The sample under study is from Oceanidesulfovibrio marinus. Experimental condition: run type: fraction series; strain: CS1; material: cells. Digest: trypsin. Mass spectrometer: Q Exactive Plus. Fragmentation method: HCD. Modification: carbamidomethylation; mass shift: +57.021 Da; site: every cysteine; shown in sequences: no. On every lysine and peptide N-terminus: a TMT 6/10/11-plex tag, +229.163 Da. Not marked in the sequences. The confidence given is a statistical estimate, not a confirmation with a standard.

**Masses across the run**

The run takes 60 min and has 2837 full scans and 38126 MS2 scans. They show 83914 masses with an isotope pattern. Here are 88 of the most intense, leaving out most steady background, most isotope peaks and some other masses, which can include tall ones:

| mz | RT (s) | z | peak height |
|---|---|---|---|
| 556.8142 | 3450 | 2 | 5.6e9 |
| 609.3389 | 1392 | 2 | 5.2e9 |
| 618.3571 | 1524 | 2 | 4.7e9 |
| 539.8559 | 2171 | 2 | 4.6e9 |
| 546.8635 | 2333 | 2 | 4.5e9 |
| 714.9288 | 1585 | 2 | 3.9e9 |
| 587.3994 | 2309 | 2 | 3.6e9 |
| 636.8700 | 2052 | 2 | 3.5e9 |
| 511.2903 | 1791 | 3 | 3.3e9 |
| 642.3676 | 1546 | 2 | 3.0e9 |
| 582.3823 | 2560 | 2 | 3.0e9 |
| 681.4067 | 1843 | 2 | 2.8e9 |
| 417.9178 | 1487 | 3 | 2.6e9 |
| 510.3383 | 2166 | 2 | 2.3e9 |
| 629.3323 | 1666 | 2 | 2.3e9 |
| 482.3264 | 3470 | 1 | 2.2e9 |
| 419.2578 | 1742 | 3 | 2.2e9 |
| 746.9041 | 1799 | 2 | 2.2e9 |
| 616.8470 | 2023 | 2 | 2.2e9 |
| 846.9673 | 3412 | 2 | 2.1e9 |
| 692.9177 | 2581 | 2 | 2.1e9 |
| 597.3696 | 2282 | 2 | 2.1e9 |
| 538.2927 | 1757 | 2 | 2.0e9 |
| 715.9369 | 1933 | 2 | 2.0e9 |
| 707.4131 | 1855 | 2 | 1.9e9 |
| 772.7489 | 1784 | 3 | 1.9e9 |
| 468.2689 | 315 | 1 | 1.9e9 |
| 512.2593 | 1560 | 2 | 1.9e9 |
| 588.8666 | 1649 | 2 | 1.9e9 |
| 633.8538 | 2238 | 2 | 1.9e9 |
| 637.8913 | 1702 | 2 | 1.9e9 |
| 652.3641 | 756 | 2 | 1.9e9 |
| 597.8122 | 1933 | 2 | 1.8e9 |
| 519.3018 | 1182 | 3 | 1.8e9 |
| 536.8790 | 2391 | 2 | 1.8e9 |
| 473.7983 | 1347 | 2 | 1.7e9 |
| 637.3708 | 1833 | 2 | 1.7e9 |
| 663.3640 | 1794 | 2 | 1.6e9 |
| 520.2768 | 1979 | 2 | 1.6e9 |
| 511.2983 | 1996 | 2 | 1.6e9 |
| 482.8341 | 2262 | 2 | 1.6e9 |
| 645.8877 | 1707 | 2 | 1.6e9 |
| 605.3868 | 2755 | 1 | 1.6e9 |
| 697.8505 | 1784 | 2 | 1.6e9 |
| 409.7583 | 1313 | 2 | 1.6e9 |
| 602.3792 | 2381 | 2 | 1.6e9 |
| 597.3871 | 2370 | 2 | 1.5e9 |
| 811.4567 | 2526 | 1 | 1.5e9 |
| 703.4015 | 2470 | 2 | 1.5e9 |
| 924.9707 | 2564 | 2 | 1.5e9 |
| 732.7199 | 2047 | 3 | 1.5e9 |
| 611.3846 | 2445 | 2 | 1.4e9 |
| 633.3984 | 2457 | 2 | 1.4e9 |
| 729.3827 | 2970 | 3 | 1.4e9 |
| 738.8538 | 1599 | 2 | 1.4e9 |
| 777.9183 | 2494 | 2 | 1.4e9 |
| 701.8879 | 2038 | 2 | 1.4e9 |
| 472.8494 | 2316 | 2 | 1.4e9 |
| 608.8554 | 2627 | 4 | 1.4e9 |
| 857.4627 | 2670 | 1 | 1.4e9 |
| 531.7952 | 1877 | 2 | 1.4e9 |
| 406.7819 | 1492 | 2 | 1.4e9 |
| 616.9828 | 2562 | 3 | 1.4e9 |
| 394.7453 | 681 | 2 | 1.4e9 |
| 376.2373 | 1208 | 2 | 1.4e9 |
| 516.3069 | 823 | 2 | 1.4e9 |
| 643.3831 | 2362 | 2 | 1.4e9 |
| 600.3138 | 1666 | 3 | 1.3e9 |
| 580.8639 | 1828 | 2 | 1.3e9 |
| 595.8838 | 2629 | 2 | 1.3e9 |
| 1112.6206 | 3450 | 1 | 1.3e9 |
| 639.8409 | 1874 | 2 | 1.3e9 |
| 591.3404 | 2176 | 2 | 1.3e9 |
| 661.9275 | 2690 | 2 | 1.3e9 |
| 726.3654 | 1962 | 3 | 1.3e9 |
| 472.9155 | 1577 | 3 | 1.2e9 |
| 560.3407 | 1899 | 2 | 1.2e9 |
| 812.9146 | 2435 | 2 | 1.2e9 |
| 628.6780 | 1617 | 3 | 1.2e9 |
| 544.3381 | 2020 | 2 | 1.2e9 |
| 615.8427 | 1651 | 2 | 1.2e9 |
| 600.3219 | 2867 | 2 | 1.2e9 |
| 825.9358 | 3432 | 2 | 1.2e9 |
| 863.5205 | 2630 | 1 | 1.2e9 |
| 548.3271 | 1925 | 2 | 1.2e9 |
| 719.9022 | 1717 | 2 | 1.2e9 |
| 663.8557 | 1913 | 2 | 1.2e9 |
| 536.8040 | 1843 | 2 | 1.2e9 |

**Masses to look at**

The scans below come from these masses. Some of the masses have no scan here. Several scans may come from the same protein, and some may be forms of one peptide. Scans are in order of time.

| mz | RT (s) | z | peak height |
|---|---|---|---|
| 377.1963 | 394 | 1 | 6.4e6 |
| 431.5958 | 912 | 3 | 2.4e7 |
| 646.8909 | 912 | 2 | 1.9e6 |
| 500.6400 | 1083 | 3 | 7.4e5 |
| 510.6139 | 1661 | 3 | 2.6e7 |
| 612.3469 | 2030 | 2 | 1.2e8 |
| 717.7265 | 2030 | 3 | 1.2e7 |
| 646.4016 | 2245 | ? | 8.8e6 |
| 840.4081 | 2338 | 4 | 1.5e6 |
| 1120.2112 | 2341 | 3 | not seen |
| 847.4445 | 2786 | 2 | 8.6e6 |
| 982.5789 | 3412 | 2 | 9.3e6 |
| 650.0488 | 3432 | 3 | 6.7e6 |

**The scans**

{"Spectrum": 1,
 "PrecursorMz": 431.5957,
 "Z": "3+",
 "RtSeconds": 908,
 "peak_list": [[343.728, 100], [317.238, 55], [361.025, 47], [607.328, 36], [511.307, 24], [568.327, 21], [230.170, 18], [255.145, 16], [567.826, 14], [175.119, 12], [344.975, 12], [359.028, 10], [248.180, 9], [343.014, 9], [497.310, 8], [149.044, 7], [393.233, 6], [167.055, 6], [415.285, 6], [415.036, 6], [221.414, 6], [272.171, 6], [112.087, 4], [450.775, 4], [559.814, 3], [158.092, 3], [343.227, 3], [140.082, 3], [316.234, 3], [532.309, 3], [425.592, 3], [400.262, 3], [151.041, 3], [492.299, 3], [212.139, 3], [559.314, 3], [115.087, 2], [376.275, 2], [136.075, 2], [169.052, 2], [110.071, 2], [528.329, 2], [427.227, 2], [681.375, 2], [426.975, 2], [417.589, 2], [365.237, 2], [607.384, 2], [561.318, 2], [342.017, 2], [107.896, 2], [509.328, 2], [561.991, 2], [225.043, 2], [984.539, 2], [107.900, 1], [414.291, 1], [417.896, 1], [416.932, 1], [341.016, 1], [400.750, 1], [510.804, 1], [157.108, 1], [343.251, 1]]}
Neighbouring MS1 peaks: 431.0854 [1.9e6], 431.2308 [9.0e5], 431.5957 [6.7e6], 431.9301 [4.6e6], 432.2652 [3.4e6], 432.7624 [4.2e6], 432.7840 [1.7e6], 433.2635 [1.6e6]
Call: YVDGKPR
Reliability: 95%
Other contenders: nothing close
Marked peaks: 112.087 immonium R-NH3 | 136.075 immonium Y | 157.108 y1-H2O | 158.092 y1-NH3 | 175.119 y1 | 230.170 whole tag | 255.145 y2-NH3 | 272.171 y2 | 343.728 y4++ | 365.237 a1 | 393.233 b1 | 415.285 internal-GK | 425.592 parent-H2O+++ | 450.775 y6++ | 492.299 b2 | 511.307 b5++ | 607.328 b3

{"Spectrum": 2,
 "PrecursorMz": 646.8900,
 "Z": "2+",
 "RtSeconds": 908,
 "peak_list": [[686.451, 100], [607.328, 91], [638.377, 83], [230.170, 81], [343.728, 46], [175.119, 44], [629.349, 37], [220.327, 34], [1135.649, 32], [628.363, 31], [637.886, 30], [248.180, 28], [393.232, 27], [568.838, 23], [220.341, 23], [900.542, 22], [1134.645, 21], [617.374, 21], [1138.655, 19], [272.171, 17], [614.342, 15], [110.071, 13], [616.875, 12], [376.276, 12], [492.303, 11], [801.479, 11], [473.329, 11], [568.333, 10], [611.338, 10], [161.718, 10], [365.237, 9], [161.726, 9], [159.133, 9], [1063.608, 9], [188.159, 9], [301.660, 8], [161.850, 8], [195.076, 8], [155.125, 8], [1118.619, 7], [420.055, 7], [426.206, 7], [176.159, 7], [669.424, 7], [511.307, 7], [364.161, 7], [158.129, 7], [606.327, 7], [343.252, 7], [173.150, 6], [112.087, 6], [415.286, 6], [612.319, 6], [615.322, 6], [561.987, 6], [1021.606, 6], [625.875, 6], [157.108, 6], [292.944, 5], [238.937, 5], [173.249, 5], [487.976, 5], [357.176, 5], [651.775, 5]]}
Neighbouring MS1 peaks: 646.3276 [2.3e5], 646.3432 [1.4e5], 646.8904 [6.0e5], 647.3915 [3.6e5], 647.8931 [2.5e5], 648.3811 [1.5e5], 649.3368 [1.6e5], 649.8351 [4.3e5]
The same neutral mass as scan 1, at another charge and at about the same time. Shared peaks include that scan's b1, b2, b3, b5++, y1, y2 and y4++.
Call: YVDGKPR
Reliability: 95%
Other contenders: nothing close
Marked peaks: 112.087 immonium R-NH3 | 157.108 y1-H2O | 175.119 y1 | 230.170 whole tag | 272.171 y2 | 343.728 y4++ | 365.237 a1 | 393.232 b1 | 415.286 internal-GK | 492.303 b2 | 511.307 b5++ | 607.328 b3 | 637.886 parent-H2O++ | 638.377 parent-NH3++ | 669.424 y4-NH3 | 686.451 y4 | 801.479 y5 | 900.542 y6 | 1021.606 b5

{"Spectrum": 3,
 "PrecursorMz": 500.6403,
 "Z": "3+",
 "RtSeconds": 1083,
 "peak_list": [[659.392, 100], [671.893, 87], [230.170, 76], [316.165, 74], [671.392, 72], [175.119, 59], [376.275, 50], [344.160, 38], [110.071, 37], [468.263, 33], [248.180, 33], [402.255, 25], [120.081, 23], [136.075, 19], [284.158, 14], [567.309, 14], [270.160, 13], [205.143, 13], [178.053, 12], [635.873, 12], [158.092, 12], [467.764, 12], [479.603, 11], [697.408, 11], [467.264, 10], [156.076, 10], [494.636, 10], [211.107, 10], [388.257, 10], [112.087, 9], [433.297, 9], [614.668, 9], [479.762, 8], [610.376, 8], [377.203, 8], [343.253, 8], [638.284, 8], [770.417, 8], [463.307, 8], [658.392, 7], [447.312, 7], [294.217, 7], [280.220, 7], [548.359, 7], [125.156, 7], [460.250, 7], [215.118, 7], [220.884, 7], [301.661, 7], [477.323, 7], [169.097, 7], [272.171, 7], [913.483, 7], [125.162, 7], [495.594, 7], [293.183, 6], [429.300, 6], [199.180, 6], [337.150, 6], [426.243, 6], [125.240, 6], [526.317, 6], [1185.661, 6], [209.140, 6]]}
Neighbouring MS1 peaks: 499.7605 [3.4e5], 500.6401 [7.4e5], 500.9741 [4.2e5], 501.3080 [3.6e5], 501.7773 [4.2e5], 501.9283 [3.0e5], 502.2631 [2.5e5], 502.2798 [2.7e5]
Call: KSESSFK
Reliability: 90%
Other contenders: nothing close
Marked peaks: 120.081 immonium F | 230.170 whole tag | 294.217 b1++ | 376.275 y1 | 402.255 b3++ | 494.636 parent-H2O+++ | 610.376 y3 | 697.408 y4 | 913.483 y6

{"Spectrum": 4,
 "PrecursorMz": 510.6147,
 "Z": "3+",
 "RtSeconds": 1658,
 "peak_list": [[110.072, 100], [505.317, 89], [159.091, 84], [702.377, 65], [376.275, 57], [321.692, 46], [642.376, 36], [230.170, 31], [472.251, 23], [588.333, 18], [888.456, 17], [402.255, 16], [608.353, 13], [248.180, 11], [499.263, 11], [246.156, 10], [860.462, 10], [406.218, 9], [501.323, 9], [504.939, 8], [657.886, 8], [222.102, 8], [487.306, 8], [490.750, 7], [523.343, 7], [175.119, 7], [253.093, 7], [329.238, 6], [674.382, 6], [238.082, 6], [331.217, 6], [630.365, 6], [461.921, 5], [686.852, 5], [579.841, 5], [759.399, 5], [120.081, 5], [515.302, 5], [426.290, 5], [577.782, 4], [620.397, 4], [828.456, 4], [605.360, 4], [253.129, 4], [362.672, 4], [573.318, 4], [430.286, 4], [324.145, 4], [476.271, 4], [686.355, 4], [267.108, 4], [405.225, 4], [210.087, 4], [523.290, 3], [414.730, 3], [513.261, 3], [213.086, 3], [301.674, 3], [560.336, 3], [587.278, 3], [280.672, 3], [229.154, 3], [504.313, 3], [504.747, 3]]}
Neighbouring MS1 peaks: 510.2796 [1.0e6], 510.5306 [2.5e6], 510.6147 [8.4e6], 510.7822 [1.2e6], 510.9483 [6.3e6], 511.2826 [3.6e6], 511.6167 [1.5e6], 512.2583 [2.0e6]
Call: TAWNWHEK
Reliability: 99%
Other contenders: nothing close
Marked peaks: 110.072 immonium H | 159.091 immonium W | 230.170 whole tag | 267.108 internal-HE | 321.692 y3++ | 324.145 internal-WH | 331.217 b1 | 376.275 y1 | 402.255 b2 | 406.218 y4-NH3++ | 414.730 y4++ | 487.306 y2-H2O | 504.747 b6-NH3++ | 504.939 parent-NH3+++ | 505.317 y2 | 513.261 b6++ | 560.336 a3 | 577.782 b7++ | 588.333 b3 | 642.376 y3 | 674.382 a4 | 702.377 b4 | 828.456 y4 | 860.462 a5 | 888.456 b5

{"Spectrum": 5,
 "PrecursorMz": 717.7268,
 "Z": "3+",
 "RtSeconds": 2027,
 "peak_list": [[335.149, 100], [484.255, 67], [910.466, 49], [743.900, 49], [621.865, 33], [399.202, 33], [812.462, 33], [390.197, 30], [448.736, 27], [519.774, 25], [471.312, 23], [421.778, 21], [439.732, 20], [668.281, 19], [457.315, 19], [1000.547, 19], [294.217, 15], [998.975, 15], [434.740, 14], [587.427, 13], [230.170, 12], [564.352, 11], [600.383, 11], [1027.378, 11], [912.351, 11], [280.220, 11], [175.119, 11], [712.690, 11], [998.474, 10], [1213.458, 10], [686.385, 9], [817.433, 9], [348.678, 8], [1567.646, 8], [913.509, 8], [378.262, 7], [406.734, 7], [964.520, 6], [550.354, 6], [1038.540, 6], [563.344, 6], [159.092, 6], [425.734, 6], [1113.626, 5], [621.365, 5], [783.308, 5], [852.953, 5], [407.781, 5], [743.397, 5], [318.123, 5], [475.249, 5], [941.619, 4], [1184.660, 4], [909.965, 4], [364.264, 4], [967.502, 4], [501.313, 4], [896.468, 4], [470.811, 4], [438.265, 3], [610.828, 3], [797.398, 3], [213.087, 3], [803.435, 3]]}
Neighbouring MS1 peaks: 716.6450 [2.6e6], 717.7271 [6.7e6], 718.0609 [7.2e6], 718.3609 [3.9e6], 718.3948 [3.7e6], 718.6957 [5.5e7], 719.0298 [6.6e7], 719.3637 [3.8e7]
Call: AHEETVAALSTPDVAGVVR
Reliability: 99%
Other contenders: nothing close
Marked peaks: 175.119 y1 | 230.170 whole tag | 348.678 b4++ | 390.197 b5-H2O++ | 399.202 b5++ | 406.734 y8++ | 438.265 b2 | 439.732 b6-H2O++ | 448.736 b6++ | 475.249 b7-H2O++ | 484.255 b7++ | 501.313 y5 | 519.774 b8++ | 600.383 y6 | 610.828 b10-H2O++ | 797.398 b5 | 812.462 y8 | 896.468 b6 | 913.509 y9 | 967.502 b7 | 1000.547 y10 | 1038.540 b8 | 1113.626 y11 | 1184.660 y12
Probable co-eluting peptide: KPASVWDEDFADCR [z=3] - 335.149 y2 | 668.281 y5 | 783.308 y6 | 912.351 y7 | 941.619 b5 | 1027.378 y8 | 1213.458 y9 | 1567.646 y13

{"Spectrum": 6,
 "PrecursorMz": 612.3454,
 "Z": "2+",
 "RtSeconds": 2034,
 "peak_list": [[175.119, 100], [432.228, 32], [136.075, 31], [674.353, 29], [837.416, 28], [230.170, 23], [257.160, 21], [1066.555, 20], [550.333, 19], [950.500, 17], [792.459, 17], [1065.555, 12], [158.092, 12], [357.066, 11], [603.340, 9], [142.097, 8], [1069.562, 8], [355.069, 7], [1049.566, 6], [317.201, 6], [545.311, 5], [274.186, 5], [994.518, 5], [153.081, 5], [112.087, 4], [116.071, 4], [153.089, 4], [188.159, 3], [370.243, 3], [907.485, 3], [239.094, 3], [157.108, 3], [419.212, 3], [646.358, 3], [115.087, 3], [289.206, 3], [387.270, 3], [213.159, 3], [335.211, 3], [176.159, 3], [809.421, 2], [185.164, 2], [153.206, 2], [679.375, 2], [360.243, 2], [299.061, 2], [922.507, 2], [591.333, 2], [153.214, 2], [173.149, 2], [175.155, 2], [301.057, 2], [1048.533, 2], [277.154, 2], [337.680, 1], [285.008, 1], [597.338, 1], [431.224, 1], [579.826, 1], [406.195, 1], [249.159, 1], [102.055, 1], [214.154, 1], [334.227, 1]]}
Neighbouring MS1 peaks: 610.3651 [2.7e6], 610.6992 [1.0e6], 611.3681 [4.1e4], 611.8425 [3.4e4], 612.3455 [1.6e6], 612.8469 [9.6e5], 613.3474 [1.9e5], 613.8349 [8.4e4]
Call: SDLEYIVR
Reliability: 99%
Other contenders: nothing close
Marked peaks: 102.055 immonium E | 112.087 immonium R-NH3 | 136.075 immonium Y | 157.108 y1-H2O | 158.092 y1-NH3 | 175.119 y1 | 185.164 internal-IV-CO | 213.159 internal-IV | 230.170 whole tag | 249.159 internal-YI-CO | 257.160 y2-NH3 | 274.186 y2 | 277.154 internal-YI | 289.206 a1 | 317.201 b1 | 370.243 y3-NH3 | 387.270 y3 | 406.195 internal-LEY | 432.228 b2 | 545.311 b3 | 550.333 y4 | 603.340 parent-H2O++ | 646.358 a4 | 674.353 b4 | 679.375 y5 | 792.459 y6 | 809.421 a5 | 837.416 b5 | 907.485 y7 | 922.507 a6 | 950.500 b6 | 1049.566 b7

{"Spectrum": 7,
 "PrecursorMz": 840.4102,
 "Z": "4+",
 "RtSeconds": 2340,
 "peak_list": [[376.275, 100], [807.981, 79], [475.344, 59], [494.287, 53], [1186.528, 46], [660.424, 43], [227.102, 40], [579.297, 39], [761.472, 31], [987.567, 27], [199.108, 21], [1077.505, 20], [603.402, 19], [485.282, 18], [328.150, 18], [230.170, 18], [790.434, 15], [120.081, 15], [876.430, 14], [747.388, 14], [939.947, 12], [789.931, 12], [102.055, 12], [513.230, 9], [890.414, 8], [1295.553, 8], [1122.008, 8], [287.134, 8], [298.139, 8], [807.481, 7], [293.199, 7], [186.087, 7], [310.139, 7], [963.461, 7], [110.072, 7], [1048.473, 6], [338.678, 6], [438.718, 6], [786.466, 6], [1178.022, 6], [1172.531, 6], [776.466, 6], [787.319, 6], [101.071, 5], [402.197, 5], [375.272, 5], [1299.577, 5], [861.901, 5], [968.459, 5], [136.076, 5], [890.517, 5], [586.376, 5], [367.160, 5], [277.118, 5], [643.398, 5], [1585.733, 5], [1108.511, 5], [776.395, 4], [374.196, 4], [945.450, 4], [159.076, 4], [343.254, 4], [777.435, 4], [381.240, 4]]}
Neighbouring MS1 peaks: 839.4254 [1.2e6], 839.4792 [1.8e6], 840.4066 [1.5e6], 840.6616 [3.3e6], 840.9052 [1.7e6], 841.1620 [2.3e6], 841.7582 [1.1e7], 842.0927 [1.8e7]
Call: GYEPAESNPTYFHGVGCFEPETGQVK
Reliability: 99%
Other contenders: nothing close
Marked peaks: 101.071 immonium Q | 102.055 immonium E | 110.072 immonium H | 120.081 immonium F | 136.076 immonium Y | 159.076 internal-TG | 186.087 internal-GQ | 199.108 internal-PT | 227.102 internal-EP | 230.170 whole tag | 277.118 internal-FE | 287.134 internal-TGQ | 298.139 internal-EPA | 310.139 internal-PET-H2O | 328.150 internal-PET | 376.275 y1 | 381.240 y5++ | 475.344 y2 | 485.282 y7-H2O++ | 494.287 y7++ | 513.230 internal-PETGQ | 579.297 b3 | 586.376 y3-NH3 | 603.402 y3 | 643.398 y4-NH3 | 660.424 y4 | 747.388 b5 | 761.472 y5 | 861.901 b13++ | 876.430 b6 | 890.414 b14++ | 890.517 y6 | 939.947 b15++ | 945.450 b7-H2O | 963.461 b7 | 968.459 b16++ | 987.567 y7 | 1048.473 b17++ | 1077.505 b8 | 1122.008 b18++ | 1178.022 b19-NH3++ | 1186.528 b19++ | 1299.577 b21++ | 1585.733 b12

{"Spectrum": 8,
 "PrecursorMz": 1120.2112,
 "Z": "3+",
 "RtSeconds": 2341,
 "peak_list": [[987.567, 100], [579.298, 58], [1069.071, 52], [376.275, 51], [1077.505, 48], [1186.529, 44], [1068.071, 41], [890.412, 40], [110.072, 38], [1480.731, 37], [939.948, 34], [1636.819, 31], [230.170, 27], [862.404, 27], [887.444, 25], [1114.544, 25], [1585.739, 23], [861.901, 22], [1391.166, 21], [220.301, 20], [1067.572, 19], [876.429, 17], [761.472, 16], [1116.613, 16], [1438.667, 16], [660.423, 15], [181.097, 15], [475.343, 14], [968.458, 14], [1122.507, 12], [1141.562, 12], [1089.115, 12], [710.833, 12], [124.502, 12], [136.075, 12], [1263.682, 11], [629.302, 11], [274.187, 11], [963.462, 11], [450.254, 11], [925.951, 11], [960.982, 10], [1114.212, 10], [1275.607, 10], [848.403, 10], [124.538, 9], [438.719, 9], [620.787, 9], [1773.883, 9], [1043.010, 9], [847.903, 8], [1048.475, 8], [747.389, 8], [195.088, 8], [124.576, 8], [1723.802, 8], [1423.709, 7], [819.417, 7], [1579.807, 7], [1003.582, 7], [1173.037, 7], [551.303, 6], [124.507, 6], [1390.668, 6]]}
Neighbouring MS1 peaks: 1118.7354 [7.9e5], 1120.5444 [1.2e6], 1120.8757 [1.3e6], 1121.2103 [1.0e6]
Same neutral mass as scan 7, in a different charge state and at about the same time. Recurring here: that scan's b16++, b17++, b19++, y1, y2, y4, y5 and y7.
Call: GYEPAESNPTYFHGVGCFEPETGQVK
Reliability: 99%
Other contenders: nothing close
Marked peaks: 110.072 immonium H | 136.075 immonium Y | 195.088 internal-HG | 230.170 whole tag | 376.275 y1 | 450.254 b2 | 475.343 y2 | 551.303 a3 | 579.298 b3 | 660.423 y4 | 747.389 b5 | 761.472 y5 | 861.901 b13++ | 862.404 b13++ iso1 | 876.429 b6 | 887.444 y14++ | 890.412 b14++ | 939.948 b15++ | 960.982 y15++ | 963.462 b7 | 968.458 b16++ | 987.567 y7 | 1048.475 b17++ | 1077.505 b8 | 1114.212 parent-H2O+++ | 1114.544 parent-H2O+++ iso1 | 1116.613 y8 | 1141.562 y18++ | 1186.529 b19++ | 1263.682 y9 | 1275.607 b10 | 1390.668 y23++ | 1423.709 y10 | 1438.667 b11 | 1480.731 y11 | 1579.807 y12 | 1585.739 b12 | 1636.819 y13 | 1773.883 y14

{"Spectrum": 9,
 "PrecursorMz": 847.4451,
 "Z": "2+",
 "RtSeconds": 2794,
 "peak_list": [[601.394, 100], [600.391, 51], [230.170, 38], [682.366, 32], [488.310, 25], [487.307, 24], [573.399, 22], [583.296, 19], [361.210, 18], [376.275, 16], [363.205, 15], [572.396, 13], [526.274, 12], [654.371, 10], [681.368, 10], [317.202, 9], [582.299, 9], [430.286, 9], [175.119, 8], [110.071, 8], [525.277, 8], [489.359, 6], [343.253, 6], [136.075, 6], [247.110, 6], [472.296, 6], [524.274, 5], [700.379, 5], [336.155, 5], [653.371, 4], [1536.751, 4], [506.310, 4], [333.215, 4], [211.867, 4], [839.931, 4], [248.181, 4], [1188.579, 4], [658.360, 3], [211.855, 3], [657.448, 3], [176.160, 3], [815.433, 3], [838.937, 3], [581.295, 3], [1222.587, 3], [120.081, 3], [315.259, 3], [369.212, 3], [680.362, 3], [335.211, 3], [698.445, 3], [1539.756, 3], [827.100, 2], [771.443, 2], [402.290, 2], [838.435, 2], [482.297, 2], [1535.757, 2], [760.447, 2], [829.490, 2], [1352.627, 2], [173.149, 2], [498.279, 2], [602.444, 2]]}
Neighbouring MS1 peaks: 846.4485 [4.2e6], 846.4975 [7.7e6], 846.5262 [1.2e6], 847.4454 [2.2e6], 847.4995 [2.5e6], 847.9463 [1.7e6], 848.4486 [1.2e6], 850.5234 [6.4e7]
Call: LEGELCQELFAR
Reliability: 90%
Other contenders: nothing close
Marked peaks: 120.081 immonium F | 175.119 y1 | 230.170 whole tag | 315.259 a1 | 343.253 b1 | 472.296 b2 | 506.310 y4 | 658.360 b4 | 771.443 b5 | 838.435 parent-H2O++ | 838.937 parent-NH3++ | 1188.579 b8 | 1222.587 y10

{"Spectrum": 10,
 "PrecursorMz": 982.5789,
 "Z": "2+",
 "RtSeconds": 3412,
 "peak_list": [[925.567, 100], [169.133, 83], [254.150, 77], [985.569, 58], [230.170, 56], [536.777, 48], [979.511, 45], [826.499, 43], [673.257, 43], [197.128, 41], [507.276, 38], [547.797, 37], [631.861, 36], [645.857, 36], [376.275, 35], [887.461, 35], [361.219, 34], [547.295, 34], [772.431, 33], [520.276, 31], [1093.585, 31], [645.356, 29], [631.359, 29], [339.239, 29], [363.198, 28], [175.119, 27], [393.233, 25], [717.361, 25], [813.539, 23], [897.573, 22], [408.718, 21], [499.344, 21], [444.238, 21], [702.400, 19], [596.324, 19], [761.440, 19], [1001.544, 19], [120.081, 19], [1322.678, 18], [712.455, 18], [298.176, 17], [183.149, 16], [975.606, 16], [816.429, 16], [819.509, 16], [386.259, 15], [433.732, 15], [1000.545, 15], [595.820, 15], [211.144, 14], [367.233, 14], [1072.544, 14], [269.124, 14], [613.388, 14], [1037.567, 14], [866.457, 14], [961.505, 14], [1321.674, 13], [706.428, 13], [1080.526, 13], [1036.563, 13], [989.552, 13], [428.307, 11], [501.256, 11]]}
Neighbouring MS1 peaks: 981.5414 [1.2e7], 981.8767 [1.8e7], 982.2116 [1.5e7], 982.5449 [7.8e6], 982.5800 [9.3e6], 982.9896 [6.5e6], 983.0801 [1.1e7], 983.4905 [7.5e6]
Call: GVIFDLDGVITGTAK
Reliability: 90%
Other contenders: nothing close
Marked peaks: 120.081 immonium F | 230.170 whole tag | 376.275 y1 | 386.259 b2 | 499.344 b3 | 706.428 y5 | 761.440 b5 | 819.509 y6 | 975.606 y8 | 989.552 b7

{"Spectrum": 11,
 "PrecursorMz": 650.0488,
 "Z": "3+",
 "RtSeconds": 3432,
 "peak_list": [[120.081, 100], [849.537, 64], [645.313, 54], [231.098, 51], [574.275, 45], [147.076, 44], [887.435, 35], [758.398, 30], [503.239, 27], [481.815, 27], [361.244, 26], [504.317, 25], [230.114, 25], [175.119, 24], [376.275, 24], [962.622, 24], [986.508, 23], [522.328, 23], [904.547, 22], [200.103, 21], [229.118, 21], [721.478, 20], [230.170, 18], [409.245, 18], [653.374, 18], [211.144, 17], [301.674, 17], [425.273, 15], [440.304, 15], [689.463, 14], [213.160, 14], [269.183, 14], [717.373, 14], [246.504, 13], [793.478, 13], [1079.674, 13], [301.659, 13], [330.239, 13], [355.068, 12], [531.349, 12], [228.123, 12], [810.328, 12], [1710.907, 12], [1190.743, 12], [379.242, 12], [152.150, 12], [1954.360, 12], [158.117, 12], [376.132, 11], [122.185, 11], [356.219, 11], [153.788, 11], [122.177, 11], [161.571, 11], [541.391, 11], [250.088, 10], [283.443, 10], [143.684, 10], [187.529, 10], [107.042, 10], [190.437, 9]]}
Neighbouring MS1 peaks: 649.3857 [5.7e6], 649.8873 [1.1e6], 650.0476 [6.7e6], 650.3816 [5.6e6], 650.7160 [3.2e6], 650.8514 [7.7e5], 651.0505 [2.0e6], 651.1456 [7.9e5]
Call: PLPIAQIVEIAAACPR
Reliability: 99%
Other contenders: nothing close
Marked peaks: 175.119 y1 | 230.170 whole tag | 440.304 b2 | 503.239 y4 | 574.275 y5 | 645.313 y6 | 721.478 b5 | 758.398 y7 | 849.537 b6 | 887.435 y8 | 962.622 b7 | 986.508 y9

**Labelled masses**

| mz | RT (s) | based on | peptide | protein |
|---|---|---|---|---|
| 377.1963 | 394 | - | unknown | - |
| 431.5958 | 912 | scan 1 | YVDGKPR | Beta-phosphoglucomutase (A0A6P1ZF19) |
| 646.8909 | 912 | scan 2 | YVDGKPR | Beta-phosphoglucomutase (A0A6P1ZF19) |
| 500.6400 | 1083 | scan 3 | KSESSFK | dxs |
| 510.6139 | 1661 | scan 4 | TAWNWHEK | galE |
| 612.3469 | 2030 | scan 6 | SDLEYIVR | galE |
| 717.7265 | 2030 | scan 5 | AHEETVAALSTPDVAGVVR | LysR family transcriptional regulator (A0A6P1ZCC3) |
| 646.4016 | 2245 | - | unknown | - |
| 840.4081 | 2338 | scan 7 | GYEPAESNPTYFHGVGCFEPETGQVK | dxs |
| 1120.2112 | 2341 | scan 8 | GYEPAESNPTYFHGVGCFEPETGQVK | dxs |
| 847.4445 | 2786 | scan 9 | LEGELCQELFAR | LysR family transcriptional regulator (A0A6P1ZCC3) |
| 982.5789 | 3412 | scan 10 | GVIFDLDGVITGTAK | Beta-phosphoglucomutase (A0A6P1ZF19) |
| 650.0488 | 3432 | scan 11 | PLPIAQIVEIAAACPR | dxs |

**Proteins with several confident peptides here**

- Scans 1, 2 and 10: 2 peptides of Beta-phosphoglucomutase (DQK91_13155, A0A6P1ZF19). These scans cover residues 8-22 and 59-65 of its 1059 residues.
- Scans 3, 7, 8 and 11: 3 peptides of 1-deoxy-D-xylulose-5-phosphate synthase (dxs, A0ABX6NLU3). These scans cover residues 227-233, 286-311 and 545-560 of its 633 residues.
- Scans 4 and 6: 2 peptides of UDP-glucose 4-epimerase (galE, A0ABX6NNA8). These scans cover residues 310-325 of its 329 residues.
- Scans 5 and 9: 2 peptides of LysR family transcriptional regulator (DQK91_17605, A0A6P1ZCC3). These scans cover residues 41-52 and 76-94 of its 295 residues.